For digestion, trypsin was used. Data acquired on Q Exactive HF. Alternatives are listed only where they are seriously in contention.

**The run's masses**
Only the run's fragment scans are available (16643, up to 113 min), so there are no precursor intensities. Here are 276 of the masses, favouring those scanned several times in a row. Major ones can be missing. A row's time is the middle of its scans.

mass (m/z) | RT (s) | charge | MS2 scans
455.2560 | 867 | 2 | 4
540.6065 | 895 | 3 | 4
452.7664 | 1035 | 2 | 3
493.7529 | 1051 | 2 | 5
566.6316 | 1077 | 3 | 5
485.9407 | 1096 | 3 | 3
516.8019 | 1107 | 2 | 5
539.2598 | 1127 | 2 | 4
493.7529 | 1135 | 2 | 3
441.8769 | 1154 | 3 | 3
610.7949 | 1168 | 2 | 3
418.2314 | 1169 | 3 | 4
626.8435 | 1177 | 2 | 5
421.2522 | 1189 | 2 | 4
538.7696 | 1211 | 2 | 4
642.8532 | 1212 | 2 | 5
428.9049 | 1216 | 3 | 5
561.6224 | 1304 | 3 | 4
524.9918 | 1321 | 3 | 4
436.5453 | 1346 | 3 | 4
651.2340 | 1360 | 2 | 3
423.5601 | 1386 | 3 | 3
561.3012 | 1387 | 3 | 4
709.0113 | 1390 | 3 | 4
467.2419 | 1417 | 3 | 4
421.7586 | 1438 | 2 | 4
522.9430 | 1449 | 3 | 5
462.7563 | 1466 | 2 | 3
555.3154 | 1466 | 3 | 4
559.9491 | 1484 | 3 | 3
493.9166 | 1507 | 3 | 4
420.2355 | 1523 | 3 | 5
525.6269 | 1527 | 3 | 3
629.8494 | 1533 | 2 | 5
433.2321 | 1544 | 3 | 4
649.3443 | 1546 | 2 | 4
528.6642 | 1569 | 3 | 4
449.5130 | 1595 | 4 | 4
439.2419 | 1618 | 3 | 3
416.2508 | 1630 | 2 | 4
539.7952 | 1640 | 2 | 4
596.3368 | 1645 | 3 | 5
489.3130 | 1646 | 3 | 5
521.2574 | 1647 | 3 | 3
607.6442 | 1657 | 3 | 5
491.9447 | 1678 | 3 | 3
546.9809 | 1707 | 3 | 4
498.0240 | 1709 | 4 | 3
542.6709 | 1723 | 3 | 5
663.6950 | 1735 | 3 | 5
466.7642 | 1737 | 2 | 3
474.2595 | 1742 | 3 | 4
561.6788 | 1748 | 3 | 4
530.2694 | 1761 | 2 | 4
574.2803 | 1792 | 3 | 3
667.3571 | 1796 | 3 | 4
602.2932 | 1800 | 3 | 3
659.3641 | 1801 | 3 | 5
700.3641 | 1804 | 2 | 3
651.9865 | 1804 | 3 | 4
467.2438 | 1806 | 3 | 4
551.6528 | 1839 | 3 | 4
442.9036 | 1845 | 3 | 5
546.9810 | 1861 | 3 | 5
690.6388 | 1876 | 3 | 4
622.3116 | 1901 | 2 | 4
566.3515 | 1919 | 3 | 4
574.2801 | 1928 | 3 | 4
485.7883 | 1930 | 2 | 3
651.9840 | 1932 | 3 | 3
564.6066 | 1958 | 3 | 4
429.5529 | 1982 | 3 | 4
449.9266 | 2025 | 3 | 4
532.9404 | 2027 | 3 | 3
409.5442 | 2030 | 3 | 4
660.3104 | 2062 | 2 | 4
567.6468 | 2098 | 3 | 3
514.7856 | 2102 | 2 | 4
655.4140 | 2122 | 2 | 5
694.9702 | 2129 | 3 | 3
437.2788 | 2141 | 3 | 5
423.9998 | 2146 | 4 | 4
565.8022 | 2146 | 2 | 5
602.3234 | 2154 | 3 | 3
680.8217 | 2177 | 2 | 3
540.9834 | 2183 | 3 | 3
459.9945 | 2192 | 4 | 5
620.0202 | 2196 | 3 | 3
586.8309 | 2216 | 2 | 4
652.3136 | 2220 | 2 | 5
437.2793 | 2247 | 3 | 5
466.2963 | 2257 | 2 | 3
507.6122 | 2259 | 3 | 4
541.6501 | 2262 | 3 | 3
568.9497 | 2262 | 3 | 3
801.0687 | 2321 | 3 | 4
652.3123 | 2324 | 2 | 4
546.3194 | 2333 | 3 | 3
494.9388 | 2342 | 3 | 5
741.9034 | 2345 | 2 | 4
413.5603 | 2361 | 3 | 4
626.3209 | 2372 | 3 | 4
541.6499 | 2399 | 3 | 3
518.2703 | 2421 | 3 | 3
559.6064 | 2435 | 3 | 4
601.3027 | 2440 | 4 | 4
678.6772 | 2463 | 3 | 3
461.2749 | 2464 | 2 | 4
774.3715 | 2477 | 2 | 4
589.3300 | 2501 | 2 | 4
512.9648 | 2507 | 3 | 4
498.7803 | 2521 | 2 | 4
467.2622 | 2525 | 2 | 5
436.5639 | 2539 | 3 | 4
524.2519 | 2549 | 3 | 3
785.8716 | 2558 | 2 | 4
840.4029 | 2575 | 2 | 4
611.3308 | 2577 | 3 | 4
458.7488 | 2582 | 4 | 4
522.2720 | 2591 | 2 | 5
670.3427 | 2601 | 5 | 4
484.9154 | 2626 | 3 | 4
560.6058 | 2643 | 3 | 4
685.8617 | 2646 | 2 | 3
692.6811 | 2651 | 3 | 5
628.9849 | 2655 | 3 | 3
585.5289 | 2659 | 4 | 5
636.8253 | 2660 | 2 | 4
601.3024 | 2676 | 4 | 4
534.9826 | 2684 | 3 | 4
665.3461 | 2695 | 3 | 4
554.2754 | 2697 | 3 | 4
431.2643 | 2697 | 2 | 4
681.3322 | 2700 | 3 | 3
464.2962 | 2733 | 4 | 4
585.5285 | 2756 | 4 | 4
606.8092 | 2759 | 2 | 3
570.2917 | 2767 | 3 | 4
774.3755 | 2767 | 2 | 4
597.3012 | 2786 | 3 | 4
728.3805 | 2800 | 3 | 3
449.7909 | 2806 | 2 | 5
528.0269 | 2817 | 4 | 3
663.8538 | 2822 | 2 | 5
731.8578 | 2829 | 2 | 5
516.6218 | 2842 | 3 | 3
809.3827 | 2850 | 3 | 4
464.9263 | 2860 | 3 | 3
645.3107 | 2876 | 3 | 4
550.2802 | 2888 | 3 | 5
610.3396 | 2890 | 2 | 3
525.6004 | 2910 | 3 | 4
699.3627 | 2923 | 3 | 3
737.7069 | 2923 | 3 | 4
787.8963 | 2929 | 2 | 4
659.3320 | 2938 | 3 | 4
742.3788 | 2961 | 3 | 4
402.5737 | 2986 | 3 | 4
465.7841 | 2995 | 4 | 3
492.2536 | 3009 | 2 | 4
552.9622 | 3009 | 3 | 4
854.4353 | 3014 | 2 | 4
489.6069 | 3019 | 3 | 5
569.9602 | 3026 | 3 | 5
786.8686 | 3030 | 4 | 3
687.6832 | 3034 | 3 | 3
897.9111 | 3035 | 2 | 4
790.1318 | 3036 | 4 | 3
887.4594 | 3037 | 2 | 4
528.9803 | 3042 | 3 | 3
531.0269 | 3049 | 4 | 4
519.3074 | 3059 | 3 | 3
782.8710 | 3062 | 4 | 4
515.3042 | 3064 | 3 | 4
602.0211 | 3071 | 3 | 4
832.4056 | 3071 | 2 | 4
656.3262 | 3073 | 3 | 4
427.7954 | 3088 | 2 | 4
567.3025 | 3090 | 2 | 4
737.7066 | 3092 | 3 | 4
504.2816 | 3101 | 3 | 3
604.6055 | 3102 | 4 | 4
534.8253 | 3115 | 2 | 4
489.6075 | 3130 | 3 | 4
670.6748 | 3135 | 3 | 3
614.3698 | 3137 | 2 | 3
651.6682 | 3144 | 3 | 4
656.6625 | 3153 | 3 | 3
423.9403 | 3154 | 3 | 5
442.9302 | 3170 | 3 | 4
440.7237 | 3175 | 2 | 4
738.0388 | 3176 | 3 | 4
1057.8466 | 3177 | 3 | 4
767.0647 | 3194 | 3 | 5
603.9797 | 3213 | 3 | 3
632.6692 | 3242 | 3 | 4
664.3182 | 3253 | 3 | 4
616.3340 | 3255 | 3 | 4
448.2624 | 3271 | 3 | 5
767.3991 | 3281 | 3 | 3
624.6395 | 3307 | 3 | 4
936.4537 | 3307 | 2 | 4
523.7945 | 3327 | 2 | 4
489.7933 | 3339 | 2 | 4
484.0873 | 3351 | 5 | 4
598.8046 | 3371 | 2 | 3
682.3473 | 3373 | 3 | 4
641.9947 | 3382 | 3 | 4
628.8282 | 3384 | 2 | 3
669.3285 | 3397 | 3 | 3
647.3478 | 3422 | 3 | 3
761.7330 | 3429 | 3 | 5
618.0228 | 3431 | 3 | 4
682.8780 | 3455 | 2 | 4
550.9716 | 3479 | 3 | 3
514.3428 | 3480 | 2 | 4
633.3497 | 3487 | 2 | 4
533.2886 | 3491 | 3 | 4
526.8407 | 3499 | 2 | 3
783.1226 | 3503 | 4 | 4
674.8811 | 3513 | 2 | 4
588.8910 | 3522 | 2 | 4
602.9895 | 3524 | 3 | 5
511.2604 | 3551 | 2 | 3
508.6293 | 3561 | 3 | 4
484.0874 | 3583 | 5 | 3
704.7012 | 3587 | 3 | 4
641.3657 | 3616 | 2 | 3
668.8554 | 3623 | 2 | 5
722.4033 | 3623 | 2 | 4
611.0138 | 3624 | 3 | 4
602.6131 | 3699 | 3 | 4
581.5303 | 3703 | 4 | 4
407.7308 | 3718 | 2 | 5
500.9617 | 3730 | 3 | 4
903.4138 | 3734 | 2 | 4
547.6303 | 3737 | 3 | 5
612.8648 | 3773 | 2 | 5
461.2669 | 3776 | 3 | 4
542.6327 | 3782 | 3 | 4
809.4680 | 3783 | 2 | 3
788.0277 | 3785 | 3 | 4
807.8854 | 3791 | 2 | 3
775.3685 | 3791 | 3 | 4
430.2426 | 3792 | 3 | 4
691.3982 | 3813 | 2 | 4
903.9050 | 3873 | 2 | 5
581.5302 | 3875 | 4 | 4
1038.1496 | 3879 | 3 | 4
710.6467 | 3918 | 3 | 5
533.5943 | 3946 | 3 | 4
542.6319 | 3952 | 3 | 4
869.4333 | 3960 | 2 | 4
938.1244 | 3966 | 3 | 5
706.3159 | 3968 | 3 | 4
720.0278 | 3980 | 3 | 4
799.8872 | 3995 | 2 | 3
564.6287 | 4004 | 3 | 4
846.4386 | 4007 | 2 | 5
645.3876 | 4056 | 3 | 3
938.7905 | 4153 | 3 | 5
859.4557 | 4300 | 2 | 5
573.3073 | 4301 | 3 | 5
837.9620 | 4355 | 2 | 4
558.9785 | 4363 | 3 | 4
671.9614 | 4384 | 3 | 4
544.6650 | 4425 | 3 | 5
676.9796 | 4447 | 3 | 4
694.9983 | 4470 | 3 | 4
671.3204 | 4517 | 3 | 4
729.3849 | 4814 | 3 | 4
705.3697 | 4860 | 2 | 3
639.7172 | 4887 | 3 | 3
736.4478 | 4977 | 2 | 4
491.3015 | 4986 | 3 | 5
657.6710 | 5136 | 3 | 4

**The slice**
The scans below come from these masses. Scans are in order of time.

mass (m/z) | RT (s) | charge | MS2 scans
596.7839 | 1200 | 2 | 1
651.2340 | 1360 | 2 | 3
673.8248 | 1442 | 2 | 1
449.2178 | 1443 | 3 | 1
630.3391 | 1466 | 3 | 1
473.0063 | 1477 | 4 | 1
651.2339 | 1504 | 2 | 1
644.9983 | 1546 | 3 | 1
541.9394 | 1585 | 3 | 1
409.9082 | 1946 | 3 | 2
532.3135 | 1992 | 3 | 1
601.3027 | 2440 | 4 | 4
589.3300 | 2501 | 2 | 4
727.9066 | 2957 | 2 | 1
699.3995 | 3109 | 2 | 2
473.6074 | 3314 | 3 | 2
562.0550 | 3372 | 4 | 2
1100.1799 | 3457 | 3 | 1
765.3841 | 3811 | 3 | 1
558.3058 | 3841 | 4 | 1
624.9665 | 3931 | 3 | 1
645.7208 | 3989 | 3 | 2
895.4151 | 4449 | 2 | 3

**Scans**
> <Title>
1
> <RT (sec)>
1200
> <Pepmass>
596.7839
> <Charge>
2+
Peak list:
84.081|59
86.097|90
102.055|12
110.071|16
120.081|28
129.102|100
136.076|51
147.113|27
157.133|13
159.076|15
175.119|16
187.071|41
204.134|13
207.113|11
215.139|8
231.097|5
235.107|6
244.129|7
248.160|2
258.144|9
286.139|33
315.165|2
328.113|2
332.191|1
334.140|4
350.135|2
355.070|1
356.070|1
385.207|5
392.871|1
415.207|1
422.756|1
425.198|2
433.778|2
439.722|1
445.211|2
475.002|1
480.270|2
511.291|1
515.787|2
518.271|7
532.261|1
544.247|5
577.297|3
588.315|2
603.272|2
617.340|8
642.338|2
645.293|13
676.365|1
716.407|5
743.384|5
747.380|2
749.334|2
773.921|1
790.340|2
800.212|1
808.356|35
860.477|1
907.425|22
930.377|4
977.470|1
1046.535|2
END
Peptide call: no confident match

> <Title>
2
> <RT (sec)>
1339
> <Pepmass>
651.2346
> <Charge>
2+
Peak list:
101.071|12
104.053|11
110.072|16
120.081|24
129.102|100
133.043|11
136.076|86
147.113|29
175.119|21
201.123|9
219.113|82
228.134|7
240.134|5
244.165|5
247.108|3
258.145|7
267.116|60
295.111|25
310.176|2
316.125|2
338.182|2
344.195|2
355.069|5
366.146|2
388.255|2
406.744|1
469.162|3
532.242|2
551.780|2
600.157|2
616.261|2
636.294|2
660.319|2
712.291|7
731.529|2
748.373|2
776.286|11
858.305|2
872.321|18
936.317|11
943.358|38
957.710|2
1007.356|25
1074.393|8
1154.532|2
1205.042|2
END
Peptide call: YMAC[Carbamidomethyl]C[Carbamidomethyl]M[Oxidation]MYR [possible, 60%]; or YMAC[Carbamidomethyl]C[Carbamidomethyl]MM[Oxidation]YR [possible, 40%]
Peaks accounted for, assuming the first: 175.119: y1+, 338.182: y2+, 616.261: y4+, 776.286: y5+, 936.317: y6+, 1007.356: y7+, 295.111: b2+, 366.146: b3+, 712.291: y5-CH4SO+, 872.321: y6-CH4SO+, 943.358: y7-CH4SO+, 1074.393: y8-CH4SO+, 267.116: a2+, 104.053: imm. M, 133.043: imm. C(cam), 136.076: imm. Y

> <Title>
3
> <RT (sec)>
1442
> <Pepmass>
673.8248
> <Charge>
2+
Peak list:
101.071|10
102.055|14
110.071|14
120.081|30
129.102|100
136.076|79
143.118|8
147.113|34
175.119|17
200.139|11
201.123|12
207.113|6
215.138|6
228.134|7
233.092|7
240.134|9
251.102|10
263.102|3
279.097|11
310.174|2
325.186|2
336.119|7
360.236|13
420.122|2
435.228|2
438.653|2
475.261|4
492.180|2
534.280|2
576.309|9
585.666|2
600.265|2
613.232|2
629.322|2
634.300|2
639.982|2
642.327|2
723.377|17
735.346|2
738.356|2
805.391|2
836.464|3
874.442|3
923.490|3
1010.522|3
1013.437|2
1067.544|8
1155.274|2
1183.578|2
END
Peptide call: YDGSSIFTDGKR selected as M+1 [confident, 99%]
Peaks accounted for: 175.119: y1+, 360.236: y3+, 475.261: y4+, 576.309: y5+, 723.377: y6+, 836.464: y7+, 923.490: y8+, 1010.522: y9+, 1067.544: y10+, 534.280: y10++, 279.097: b2+, 336.119: b3+, 251.102: a2+, 201.123: int SI, 120.081: imm. F, 136.076: imm. Y

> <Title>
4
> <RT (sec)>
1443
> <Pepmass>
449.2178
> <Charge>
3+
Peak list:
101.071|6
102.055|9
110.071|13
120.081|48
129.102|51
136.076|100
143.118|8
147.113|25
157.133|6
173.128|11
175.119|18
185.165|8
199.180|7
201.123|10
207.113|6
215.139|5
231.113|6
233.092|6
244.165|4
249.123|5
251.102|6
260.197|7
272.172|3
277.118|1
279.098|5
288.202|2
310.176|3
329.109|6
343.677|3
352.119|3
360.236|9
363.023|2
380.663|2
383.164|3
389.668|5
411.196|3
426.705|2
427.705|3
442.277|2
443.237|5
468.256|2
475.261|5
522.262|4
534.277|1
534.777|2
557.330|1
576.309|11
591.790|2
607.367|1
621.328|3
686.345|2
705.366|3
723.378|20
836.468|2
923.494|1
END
Peptide call: YDGSSIFTDGKR [confident, 99%]
Peaks accounted for: 175.119: y1+, 360.236: y3+, 475.261: y4+, 576.309: y5+, 723.378: y6+, 836.468: y7+, 923.494: y8+, 534.277: y10++, 591.790: y11++, 279.098: b2+, 705.366: y6-H2O+, 251.102: a2+, 173.128: int SI-CO, 201.123: int SI, 231.113: int FT-H2O, 249.123: int FT, 120.081: imm. F, 136.076: imm. Y

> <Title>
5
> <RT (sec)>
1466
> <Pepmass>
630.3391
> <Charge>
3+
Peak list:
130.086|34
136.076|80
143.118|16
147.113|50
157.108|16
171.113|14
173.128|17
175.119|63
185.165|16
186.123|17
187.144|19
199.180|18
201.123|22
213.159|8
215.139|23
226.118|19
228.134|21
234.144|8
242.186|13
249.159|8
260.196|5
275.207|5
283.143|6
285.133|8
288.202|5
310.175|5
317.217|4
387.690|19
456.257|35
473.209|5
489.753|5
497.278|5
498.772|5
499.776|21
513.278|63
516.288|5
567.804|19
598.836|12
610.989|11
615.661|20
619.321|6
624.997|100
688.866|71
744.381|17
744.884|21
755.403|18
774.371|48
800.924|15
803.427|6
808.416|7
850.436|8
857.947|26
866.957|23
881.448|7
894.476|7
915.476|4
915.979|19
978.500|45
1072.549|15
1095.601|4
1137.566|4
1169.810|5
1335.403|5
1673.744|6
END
Peptide call: RQLDIERPTYTNLNR [confident, 99%]
Peaks accounted for: 175.119: y1+, 516.288: y4+, 881.448: y7+, 978.500: y8+, 489.753: y8++, 567.804: y9++, 688.866: y11++, 866.957: y14++, 513.278: b4+, 755.403: b6+, 456.257: b7++, 744.381: b12++, 800.924: b13++, 857.947: b14++, 157.108: y1-H2O+, 894.476: b7-NH3+, 228.134: int NL, 136.076: imm. Y, 744.884: b12++ iso1

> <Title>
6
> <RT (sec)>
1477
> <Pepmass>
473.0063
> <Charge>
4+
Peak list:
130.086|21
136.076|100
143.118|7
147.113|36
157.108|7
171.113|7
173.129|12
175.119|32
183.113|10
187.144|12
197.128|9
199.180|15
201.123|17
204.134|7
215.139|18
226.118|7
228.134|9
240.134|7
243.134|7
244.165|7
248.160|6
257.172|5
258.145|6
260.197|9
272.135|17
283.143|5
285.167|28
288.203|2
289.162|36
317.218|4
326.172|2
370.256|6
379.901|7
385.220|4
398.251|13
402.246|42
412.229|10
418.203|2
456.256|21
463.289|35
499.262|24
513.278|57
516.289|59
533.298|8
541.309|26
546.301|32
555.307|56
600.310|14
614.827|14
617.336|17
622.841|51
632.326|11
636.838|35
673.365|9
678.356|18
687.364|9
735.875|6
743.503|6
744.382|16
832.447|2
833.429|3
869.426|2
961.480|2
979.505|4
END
Same neutral mass as scan 5, at another charge and at about the same time. Shared peaks include that scan's b4+, b7++, b12++, y1+ and y4+.
Peptide call: RQLDIERPTYTNLNR [confident, 99%]
Peaks accounted for: 175.119: y1+, 289.162: y2+, 402.246: y3+, 516.289: y4+, 617.336: y5+, 632.326: y10++, 285.167: b2+, 398.251: b3+, 513.278: b4+, 456.256: b7++, 555.307: b9++, 636.838: b10++, 687.364: b11++, 744.382: b12++, 157.108: y1-H2O+, 272.135: y2-NH3+, 385.220: y3-NH3+, 499.262: y4-NH3+, 600.310: y5-NH3+, 961.480: y8-NH3+, 546.301: b9-H2O++, 678.356: b11-H2O++, 735.875: b12-NH3++, 257.172: a2+, 370.256: a3+, 215.139: int IE-CO, 228.134: int NL, 243.134: int IE, 136.076: imm. Y

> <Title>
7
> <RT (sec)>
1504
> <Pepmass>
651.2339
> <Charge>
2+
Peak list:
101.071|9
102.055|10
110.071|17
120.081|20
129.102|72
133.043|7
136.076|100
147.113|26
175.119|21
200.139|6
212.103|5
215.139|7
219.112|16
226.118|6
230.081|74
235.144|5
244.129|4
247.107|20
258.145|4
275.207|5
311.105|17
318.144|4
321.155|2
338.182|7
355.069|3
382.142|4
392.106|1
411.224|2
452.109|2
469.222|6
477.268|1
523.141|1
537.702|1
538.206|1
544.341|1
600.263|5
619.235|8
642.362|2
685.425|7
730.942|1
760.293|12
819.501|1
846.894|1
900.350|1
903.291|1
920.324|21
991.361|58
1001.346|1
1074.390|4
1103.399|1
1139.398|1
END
Peptide call: YM[Oxidation]AC[Carbamidomethyl]C[Carbamidomethyl]MMYR [confident, 99%]
Peaks accounted for: 175.119: y1+, 338.182: y2+, 469.222: y3+, 600.263: y4+, 760.293: y5+, 920.324: y6+, 991.361: y7+, 311.105: b2+, 382.142: b3+, 321.155: y2-NH3+, 903.291: y6-NH3+, 247.107: b2-CH4SO+, 318.144: b3-CH4SO+, 619.235: p-CH4SO++, 392.106: int AC[Carbamidomethyl]C[Carbamidomethyl], 452.109: int C[Carbamidomethyl]C[Carbamidomethyl]M, 523.141: int AC[Carbamidomethyl]C[Carbamidomethyl]M, 133.043: imm. C(cam), 136.076: imm. Y

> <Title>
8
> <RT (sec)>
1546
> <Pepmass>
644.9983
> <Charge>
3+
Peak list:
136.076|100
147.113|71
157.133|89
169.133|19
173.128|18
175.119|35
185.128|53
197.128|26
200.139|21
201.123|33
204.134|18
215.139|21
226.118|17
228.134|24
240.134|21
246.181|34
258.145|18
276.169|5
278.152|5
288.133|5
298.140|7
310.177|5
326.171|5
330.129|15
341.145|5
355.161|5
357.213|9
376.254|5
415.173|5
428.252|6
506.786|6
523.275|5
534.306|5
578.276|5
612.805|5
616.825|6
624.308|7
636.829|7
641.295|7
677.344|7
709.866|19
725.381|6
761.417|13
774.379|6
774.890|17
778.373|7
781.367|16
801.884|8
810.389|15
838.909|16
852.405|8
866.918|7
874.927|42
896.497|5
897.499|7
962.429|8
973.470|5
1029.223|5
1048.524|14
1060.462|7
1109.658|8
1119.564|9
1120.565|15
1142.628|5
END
Peptide call: ALAEEWIANKDDAEKTK selected as M+1 [confident, 99%]
Peaks accounted for: 147.113: y1+, 376.254: y3+, 1048.524: y9+, 1119.564: y10+, 616.825: y11++, 709.866: y12++, 774.379: y13++, 838.909: y14++, 185.128: b2+, 157.133: a2+, 330.129: int AEE, 1120.565: y10+ iso1

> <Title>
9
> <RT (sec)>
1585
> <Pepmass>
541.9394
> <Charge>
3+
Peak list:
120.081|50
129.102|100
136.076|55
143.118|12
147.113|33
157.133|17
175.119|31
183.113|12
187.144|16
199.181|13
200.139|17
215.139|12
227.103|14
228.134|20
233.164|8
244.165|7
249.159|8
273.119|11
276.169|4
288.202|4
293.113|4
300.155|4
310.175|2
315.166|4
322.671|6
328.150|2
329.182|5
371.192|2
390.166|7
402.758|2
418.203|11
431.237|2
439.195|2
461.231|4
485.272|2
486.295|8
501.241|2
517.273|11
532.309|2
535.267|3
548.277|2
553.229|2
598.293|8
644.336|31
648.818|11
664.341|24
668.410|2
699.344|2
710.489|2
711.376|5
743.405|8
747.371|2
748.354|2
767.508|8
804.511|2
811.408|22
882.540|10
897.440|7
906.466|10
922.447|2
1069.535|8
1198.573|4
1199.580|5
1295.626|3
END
Peptide call: none found

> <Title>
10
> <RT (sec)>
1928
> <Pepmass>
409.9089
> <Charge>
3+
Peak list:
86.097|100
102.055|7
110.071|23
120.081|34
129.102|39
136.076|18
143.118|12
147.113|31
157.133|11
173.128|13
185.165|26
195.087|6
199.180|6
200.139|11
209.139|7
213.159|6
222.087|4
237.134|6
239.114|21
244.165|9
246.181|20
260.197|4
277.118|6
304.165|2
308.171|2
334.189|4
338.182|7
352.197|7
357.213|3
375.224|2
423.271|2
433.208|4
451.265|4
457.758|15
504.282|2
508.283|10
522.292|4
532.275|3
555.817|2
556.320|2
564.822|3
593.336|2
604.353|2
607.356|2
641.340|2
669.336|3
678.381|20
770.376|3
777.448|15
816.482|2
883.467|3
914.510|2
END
Peptide call: VLTHIGGQKFK [possible, 60%]; or other [possible, 40%]
Peaks accounted for: 147.113: y1+, 607.356: y5+, 777.448: y7+, 914.510: y8+, 457.758: y8++, 508.283: y9++, 564.822: y10++, 213.159: b2+, 451.265: b4+, 678.381: b7+, 129.102: y1-H2O+, 555.817: y10-H2O++, 556.320: y10-NH3++, 185.165: a2+, 239.114: int TH, 308.171: int HIG, 352.197: int LTH, 86.097: imm. L/I, 110.071: imm. H, 120.081: imm. F

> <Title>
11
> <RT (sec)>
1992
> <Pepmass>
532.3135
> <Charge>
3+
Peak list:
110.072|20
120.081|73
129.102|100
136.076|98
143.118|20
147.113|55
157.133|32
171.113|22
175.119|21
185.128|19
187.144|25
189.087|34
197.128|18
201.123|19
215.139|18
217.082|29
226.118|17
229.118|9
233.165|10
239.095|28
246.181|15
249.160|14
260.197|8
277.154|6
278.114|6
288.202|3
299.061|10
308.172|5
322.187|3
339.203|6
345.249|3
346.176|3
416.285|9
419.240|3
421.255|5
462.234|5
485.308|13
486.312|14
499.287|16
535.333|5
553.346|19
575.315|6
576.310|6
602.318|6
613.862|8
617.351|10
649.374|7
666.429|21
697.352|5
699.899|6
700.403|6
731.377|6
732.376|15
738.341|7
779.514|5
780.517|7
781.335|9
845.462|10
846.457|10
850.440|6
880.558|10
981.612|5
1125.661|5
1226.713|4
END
Peptide call: VPTATGSTTILHAVVK [likely, 75%]; or other [unlikely, 25%]
Peaks accounted for: 147.113: y1+, 246.181: y2+, 345.249: y3+, 416.285: y4+, 553.346: y5+, 666.429: y6+, 779.514: y7+, 880.558: y8+, 981.612: y9+, 1125.661: y11+, 1226.713: y12+, 613.862: y12++, 649.374: y13++, 699.899: y14++, 499.287: y15+++, 197.128: b2+, 129.102: y1-H2O+, 697.352: b8-H2O+, 308.172: int HAV, 322.187: int LHA, 421.255: int LHAV, 110.072: imm. H, 700.403: y14++ iso1

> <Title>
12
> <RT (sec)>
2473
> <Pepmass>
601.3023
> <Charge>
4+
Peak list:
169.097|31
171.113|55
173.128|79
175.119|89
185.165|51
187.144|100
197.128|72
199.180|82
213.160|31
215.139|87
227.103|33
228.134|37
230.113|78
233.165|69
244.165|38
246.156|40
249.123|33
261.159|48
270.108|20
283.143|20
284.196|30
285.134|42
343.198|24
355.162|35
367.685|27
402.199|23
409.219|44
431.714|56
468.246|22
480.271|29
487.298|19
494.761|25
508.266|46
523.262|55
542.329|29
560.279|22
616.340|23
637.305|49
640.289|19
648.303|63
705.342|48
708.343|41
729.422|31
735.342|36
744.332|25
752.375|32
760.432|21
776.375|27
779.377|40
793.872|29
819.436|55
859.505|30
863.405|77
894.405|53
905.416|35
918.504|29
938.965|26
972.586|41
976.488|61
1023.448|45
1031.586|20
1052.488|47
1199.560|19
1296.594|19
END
Peptide call: QLFHPEQLISGKEDAANNYAR selected as M+1 [likely, 70%]; or QLFHPEQ[Deamidated]LISGKEDAANNYAR [unlikely, 15%]; or other [unlikely, 15%]
Peaks accounted for, assuming the first: 175.119: y1+, 246.156: y2+, 409.219: y3+, 523.262: y4+, 637.305: y5+, 708.343: y6+, 779.377: y7+, 894.405: y8+, 1023.448: y9+, 648.303: y12++, 752.375: b6+, 508.266: b4-H2O+, 735.342: b6-NH3+, 367.685: b6-H2O++, 863.405: b7-NH3+, 431.714: b7-H2O++, 976.488: b8-NH3+, 355.162: int PEQ, 402.199: int SGKE, 468.246: int PEQL

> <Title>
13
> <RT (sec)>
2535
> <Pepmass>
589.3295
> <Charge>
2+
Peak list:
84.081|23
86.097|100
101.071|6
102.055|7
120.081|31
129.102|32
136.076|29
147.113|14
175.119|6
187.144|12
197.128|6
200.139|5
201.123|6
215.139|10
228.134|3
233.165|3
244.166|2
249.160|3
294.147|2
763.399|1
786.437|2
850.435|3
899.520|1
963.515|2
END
Peptide call: no confident match

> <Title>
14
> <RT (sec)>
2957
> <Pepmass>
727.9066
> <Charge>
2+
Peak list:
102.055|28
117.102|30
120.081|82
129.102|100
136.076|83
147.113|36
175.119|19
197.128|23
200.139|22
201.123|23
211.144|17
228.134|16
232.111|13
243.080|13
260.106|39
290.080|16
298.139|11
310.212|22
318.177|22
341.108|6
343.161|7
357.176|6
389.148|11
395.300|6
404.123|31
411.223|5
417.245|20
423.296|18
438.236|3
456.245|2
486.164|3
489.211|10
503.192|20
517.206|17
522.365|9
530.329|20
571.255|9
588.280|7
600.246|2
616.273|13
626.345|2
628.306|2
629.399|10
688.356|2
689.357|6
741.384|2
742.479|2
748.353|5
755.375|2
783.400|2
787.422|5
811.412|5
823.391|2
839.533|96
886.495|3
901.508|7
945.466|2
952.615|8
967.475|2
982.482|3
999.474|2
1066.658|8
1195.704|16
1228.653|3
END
Peptide call: VC[Carbamidomethyl]ENIPIVLVGNK [confident, 99%]
Peaks accounted for: 147.113: y1+, 318.177: y3+, 417.245: y4+, 530.329: y5+, 629.399: y6+, 742.479: y7+, 839.533: y8+, 952.615: y9+, 1066.658: y10+, 1195.704: y11+, 260.106: b2+, 389.148: b3+, 503.192: b4+, 616.273: b5+, 129.102: y1-H2O+, 486.164: b4-NH3+, 232.111: a2+, 588.280: a5+, 310.212: int PIV, 357.176: int ENI, 404.123: int C[Carbamidomethyl]EN, 423.296: int IPIV, 517.206: int C[Carbamidomethyl]ENI, 522.365: int PIVLV, 102.055: imm. E

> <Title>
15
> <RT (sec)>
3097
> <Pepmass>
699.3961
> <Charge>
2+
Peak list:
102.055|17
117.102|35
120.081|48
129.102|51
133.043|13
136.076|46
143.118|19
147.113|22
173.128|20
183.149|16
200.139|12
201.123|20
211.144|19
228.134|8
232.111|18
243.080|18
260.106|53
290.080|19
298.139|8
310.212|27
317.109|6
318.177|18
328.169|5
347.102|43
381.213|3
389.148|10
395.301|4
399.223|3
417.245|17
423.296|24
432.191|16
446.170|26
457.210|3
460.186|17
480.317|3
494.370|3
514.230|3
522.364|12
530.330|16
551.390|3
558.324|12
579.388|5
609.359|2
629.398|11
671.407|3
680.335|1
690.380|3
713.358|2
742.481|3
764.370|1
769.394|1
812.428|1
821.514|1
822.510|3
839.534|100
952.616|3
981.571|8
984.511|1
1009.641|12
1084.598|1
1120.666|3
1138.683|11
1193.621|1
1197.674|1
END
Relative to scan 14, the neutral mass is about 57.02 Da lighter. Recurring here: that scan's y1+, y3+, y4+, y5+, y6+, y7+, y8+ and y9+. Moved by the same mass: scan 14's b4+ to 446.170.
Peptide call: VCENIPIVLVGNK [confident, 99%]
Peaks accounted for: 147.113: y1+, 318.177: y3+, 417.245: y4+, 530.330: y5+, 629.398: y6+, 742.481: y7+, 839.534: y8+, 952.616: y9+, 446.170: b4+, 769.394: b7+, 129.102: y1-H2O+, 822.510: y8-NH3+, 310.212: int PIV, 347.102: int CEN, 423.296: int IPIV, 460.186: int CENI, 522.364: int PIVLV, 579.388: int PIVLVG, 102.055: imm. E

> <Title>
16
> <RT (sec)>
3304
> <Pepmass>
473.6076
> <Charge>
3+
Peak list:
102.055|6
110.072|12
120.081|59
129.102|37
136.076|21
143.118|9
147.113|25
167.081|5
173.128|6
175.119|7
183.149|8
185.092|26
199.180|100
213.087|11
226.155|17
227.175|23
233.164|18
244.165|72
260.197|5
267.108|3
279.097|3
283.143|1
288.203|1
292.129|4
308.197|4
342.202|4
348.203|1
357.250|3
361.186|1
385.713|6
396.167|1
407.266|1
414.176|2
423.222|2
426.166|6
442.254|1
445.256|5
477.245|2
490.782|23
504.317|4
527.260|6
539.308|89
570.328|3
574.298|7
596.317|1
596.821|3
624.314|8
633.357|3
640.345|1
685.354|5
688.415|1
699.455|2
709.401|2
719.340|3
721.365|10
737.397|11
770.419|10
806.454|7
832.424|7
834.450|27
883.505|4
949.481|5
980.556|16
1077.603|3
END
Peptide call: unassigned

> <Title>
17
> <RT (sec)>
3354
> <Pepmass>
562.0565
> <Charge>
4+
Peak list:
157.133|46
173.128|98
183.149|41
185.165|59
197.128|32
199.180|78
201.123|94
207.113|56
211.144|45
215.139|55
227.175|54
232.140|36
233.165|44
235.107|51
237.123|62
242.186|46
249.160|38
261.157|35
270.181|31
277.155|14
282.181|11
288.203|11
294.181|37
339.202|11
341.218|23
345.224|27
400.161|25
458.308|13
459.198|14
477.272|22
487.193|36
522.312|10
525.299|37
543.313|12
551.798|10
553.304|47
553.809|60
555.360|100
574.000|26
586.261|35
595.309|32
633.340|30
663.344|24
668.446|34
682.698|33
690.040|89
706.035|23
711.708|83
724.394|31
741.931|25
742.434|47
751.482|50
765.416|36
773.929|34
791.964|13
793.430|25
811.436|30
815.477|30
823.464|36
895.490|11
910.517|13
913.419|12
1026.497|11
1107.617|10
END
Peptide call: ISMDHVINNLGPHM[Oxidation]LPLIGR selected as M+2 [confident, 98%]
Peaks accounted for: 232.140: y2+, 345.224: y3+, 458.308: y4+, 555.360: y5+, 668.446: y6+, 815.477: y7+, 525.299: y9++, 553.809: y10++, 724.394: y13++, 201.123: b2+, 751.482: y7-CH4SO+, 173.128: a2+

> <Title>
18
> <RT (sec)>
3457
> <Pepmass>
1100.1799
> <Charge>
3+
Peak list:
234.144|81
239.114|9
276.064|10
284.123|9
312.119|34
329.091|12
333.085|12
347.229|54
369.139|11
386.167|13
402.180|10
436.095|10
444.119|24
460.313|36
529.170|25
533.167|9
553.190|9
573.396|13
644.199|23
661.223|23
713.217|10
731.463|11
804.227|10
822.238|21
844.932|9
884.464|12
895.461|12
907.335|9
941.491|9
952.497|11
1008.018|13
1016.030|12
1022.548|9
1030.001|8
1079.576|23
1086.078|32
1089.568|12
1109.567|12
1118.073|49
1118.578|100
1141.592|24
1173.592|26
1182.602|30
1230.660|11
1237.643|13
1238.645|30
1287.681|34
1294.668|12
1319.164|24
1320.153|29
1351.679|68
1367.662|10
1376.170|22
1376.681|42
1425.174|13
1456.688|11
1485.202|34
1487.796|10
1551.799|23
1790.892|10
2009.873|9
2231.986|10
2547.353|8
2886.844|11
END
Peptide call: EAEGC[Carbamidomethyl]DC[Carbamidomethyl]LQ[Deamidated]GFQITHSLGGGTGSGM[Oxidation]GTLLISK [possible, 50%]; or EAEGC[Carbamidomethyl]DC[Carbamidomethyl]LQGFQITHSLGGGTGSGM[Oxidation]GTLLISK selected as M+1 [possible, 45%]
Peaks accounted for, assuming the first: 234.144: y2+, 347.229: y3+, 460.313: y4+, 573.396: y5+, 731.463: y7+, 1022.548: y10+, 1079.576: y11+, 1237.643: y13+, 1294.668: y14+, 1351.679: y15+, 1551.799: y17+, 844.932: y18++, 895.461: y19++, 1016.030: y21++, 1089.568: y22++, 1118.073: y23++, 1182.602: y24++, 1319.164: y26++, 1376.681: y27++, 1456.688: y28++, 1485.202: y29++, 822.238: b7+, 1230.660: y14-CH4SO+, 1287.681: y15-CH4SO+, 1086.078: y23-CH4SO++, 1109.567: y23-NH3++, 1173.592: y24-H2O++, 1367.662: y27-H2O++, 312.119: b3-H2O+, 369.139: b4-H2O+, 529.170: b5-H2O+, 644.199: b6-H2O+, 804.227: b7-H2O+, 239.114: int TH, 276.064: int C[Carbamidomethyl]D, 333.085: int GC[Carbamidomethyl]D, 436.095: int C[Carbamidomethyl]DC[Carbamidomethyl], 1118.578: y23++ iso1

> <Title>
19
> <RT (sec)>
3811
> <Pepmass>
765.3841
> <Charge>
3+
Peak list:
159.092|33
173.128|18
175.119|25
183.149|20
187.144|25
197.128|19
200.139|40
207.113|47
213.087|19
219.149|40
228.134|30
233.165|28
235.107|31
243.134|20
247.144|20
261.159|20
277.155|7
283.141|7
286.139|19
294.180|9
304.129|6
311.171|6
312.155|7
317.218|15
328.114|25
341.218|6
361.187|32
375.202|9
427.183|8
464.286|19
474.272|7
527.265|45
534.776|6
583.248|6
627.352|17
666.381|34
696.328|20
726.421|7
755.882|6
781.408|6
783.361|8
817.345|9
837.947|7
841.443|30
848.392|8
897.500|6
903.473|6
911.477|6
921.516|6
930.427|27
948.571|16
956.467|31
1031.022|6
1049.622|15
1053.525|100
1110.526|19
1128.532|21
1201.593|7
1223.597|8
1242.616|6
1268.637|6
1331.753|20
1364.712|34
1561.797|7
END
Peptide call: FSSTEGAHLPTIPDDVYFGLK [confident, 99%]
Peaks accounted for: 317.218: y3+, 464.286: y4+, 627.352: y5+, 726.421: y6+, 841.443: y7+, 956.467: y8+, 1053.525: y9+, 527.265: y9++, 1364.712: y12+, 235.107: b2+, 817.345: b8+, 930.427: b9+, 1128.532: b11+, 304.129: b3-H2O+, 1110.526: b11-H2O+, 1223.597: b12-H2O+, 207.113: a2+, 328.114: int PDD, 427.183: int PDDV

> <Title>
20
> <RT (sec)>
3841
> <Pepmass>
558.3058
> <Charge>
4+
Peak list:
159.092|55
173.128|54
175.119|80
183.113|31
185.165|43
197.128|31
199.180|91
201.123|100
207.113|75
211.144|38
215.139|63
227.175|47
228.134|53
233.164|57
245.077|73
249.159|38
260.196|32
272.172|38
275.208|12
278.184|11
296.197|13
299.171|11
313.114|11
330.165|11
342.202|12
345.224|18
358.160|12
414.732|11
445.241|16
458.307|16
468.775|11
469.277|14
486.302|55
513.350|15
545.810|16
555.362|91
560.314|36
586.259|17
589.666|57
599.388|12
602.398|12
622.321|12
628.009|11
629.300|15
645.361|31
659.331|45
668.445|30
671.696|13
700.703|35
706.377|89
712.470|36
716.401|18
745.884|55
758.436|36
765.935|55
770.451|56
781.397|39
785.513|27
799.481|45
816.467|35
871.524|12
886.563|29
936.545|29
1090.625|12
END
Peptide call: ISMDHVINNLGPHMLPLIGR selected as M+3 [confident, 98%]
Peaks accounted for: 175.119: y1+, 345.224: y3+, 458.307: y4+, 555.362: y5+, 278.184: y5++, 668.445: y6+, 799.481: y7+, 936.545: y8+, 468.775: y8++, 1090.625: y10+, 545.810: y10++, 716.401: y13++, 201.123: b2+, 183.113: b2-H2O+, 173.128: a2+, 469.277: y8++ iso1

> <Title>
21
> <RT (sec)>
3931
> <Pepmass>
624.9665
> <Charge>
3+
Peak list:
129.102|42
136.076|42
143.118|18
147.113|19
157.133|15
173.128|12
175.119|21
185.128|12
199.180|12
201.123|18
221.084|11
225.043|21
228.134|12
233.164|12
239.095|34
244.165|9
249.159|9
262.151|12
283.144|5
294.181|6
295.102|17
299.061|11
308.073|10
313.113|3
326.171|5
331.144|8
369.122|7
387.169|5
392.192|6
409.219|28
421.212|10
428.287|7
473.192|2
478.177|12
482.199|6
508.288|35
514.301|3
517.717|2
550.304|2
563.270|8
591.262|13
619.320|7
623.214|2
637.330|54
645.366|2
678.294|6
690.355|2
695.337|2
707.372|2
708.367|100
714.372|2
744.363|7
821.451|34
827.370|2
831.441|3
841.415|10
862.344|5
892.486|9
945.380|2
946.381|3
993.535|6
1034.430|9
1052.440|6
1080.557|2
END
Peptide call: AVC[Carbamidomethyl]M[Oxidation]ISN[Deamidated]STAIAEVFSR [confident, 98%]
Peaks accounted for: 175.119: y1+, 262.151: y2+, 409.219: y3+, 508.288: y4+, 637.330: y5+, 708.367: y6+, 821.451: y7+, 892.486: y8+, 993.535: y9+, 331.144: b3+, 478.177: b4+, 591.262: b5+, 678.294: b6+, 1052.440: b10+, 392.192: y3-NH3+, 619.320: y5-H2O+, 690.355: y6-H2O+, 862.344: b8-H2O+, 1034.430: b10-H2O+, 143.118: a2+, 563.270: a5+, 157.133: int AI-CO, 173.128: int IS-CO, 185.128: int AI, 201.123: int IS, 308.073: int C[Carbamidomethyl]M[Oxidation]

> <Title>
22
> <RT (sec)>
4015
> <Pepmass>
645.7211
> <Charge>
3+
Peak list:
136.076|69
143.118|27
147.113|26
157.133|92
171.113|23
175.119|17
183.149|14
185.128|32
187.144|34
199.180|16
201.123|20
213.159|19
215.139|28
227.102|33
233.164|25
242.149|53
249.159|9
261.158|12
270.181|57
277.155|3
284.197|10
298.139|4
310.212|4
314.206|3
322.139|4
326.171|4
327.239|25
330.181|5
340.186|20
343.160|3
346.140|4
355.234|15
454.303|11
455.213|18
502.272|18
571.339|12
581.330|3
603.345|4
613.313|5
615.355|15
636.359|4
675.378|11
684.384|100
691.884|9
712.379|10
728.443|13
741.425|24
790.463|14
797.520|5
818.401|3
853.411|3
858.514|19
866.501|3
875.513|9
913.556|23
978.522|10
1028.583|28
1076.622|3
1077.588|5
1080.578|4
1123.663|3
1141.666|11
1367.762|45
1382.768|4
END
Peptide call: AIGLVIPELN[Deamidated]GKLIGAAQR selected as M+1 [probable, 90%]
Peaks accounted for: 175.119: y1+, 502.272: y5+, 615.355: y6+, 728.443: y7+, 913.556: y9+, 1028.583: y10+, 1141.666: y11+, 571.339: y11++, 1367.762: y13+, 684.384: y13++, 790.463: y15++, 875.513: y17++, 185.128: b2+, 242.149: b3+, 355.234: b4+, 454.303: b5+, 675.378: y13-H2O++, 866.501: y17-H2O++, 157.133: a2+, 327.239: a4+, 143.118: int IG-CO, 171.113: int IG, 213.159: int LV, 227.102: int PE, 270.181: int GLV, 284.197: int IGL, 310.212: int VIP, 340.186: int IPE, 455.213: int PELN[Deamidated]

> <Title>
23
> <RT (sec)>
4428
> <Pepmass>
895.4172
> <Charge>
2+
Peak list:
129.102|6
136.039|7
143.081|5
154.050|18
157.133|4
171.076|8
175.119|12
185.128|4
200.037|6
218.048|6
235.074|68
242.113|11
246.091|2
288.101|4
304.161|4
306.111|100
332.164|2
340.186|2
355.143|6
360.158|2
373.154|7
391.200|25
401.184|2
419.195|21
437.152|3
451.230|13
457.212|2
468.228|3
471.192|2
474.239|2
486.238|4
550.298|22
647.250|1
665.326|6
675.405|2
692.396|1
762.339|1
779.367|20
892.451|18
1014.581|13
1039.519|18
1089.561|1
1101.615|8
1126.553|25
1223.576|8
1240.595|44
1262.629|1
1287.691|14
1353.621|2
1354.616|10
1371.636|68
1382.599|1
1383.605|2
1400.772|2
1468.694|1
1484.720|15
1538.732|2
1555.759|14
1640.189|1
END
Peptide call: AM[Oxidation]SIMNSFVNDLFER [confident, 98%]
Peaks accounted for: 175.119: y1+, 304.161: y2+, 451.230: y3+, 892.451: y7+, 1039.519: y8+, 1126.553: y9+, 1240.595: y10+, 1371.636: y11+, 1484.720: y12+, 306.111: b3+, 419.195: b4+, 1223.576: y10-NH3+, 1353.621: y11-H2O+, 1354.616: y11-NH3+, 242.113: b3-CH4SO+, 288.101: b3-H2O+, 401.184: b4-H2O+, 486.238: b5-CH4SO+, 647.250: b6-NH3+, 391.200: a4+, 235.074: int M[Oxidation]S, 246.091: int MN, 332.164: int SIM

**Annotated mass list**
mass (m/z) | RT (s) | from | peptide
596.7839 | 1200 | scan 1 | not assigned
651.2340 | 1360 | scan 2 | YMAC[Carbamidomethyl]C[Carbamidomethyl]M[Oxidation]MYR (site uncertain)
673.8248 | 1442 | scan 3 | YDGSSIFTDGKR selected as M+1
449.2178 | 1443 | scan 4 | YDGSSIFTDGKR
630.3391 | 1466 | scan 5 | RQLDIERPTYTNLNR
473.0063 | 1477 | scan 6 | RQLDIERPTYTNLNR
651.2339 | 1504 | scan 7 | YM[Oxidation]AC[Carbamidomethyl]C[Carbamidomethyl]MMYR
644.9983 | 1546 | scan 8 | ALAEEWIANKDDAEKTK selected as M+1
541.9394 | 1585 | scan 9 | not assigned
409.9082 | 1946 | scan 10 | VLTHIGGQKFK (uncertain)
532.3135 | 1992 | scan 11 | VPTATGSTTILHAVVK (uncertain)
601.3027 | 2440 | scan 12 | QLFHPEQLISGKEDAANNYAR selected as M+1 (uncertain)
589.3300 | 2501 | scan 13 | not assigned
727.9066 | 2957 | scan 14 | VC[Carbamidomethyl]ENIPIVLVGNK
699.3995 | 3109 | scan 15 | VCENIPIVLVGNK
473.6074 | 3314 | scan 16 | not assigned
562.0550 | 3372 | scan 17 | ISMDHVINNLGPHM[Oxidation]LPLIGR selected as M+2
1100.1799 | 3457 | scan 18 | EAEGC[Carbamidomethyl]DC[Carbamidomethyl]LQ[Deamidated]GFQITHSLGGGTGSGM[Oxidation]GTLLISK (uncertain)
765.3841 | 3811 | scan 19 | FSSTEGAHLPTIPDDVYFGLK
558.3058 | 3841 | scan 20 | ISMDHVINNLGPHMLPLIGR selected as M+3
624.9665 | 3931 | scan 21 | AVC[Carbamidomethyl]M[Oxidation]ISN[Deamidated]STAIAEVFSR
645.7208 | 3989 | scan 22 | AIGLVIPELN[Deamidated]GKLIGAAQR selected as M+1
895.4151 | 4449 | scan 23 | AM[Oxidation]SIMNSFVNDLFER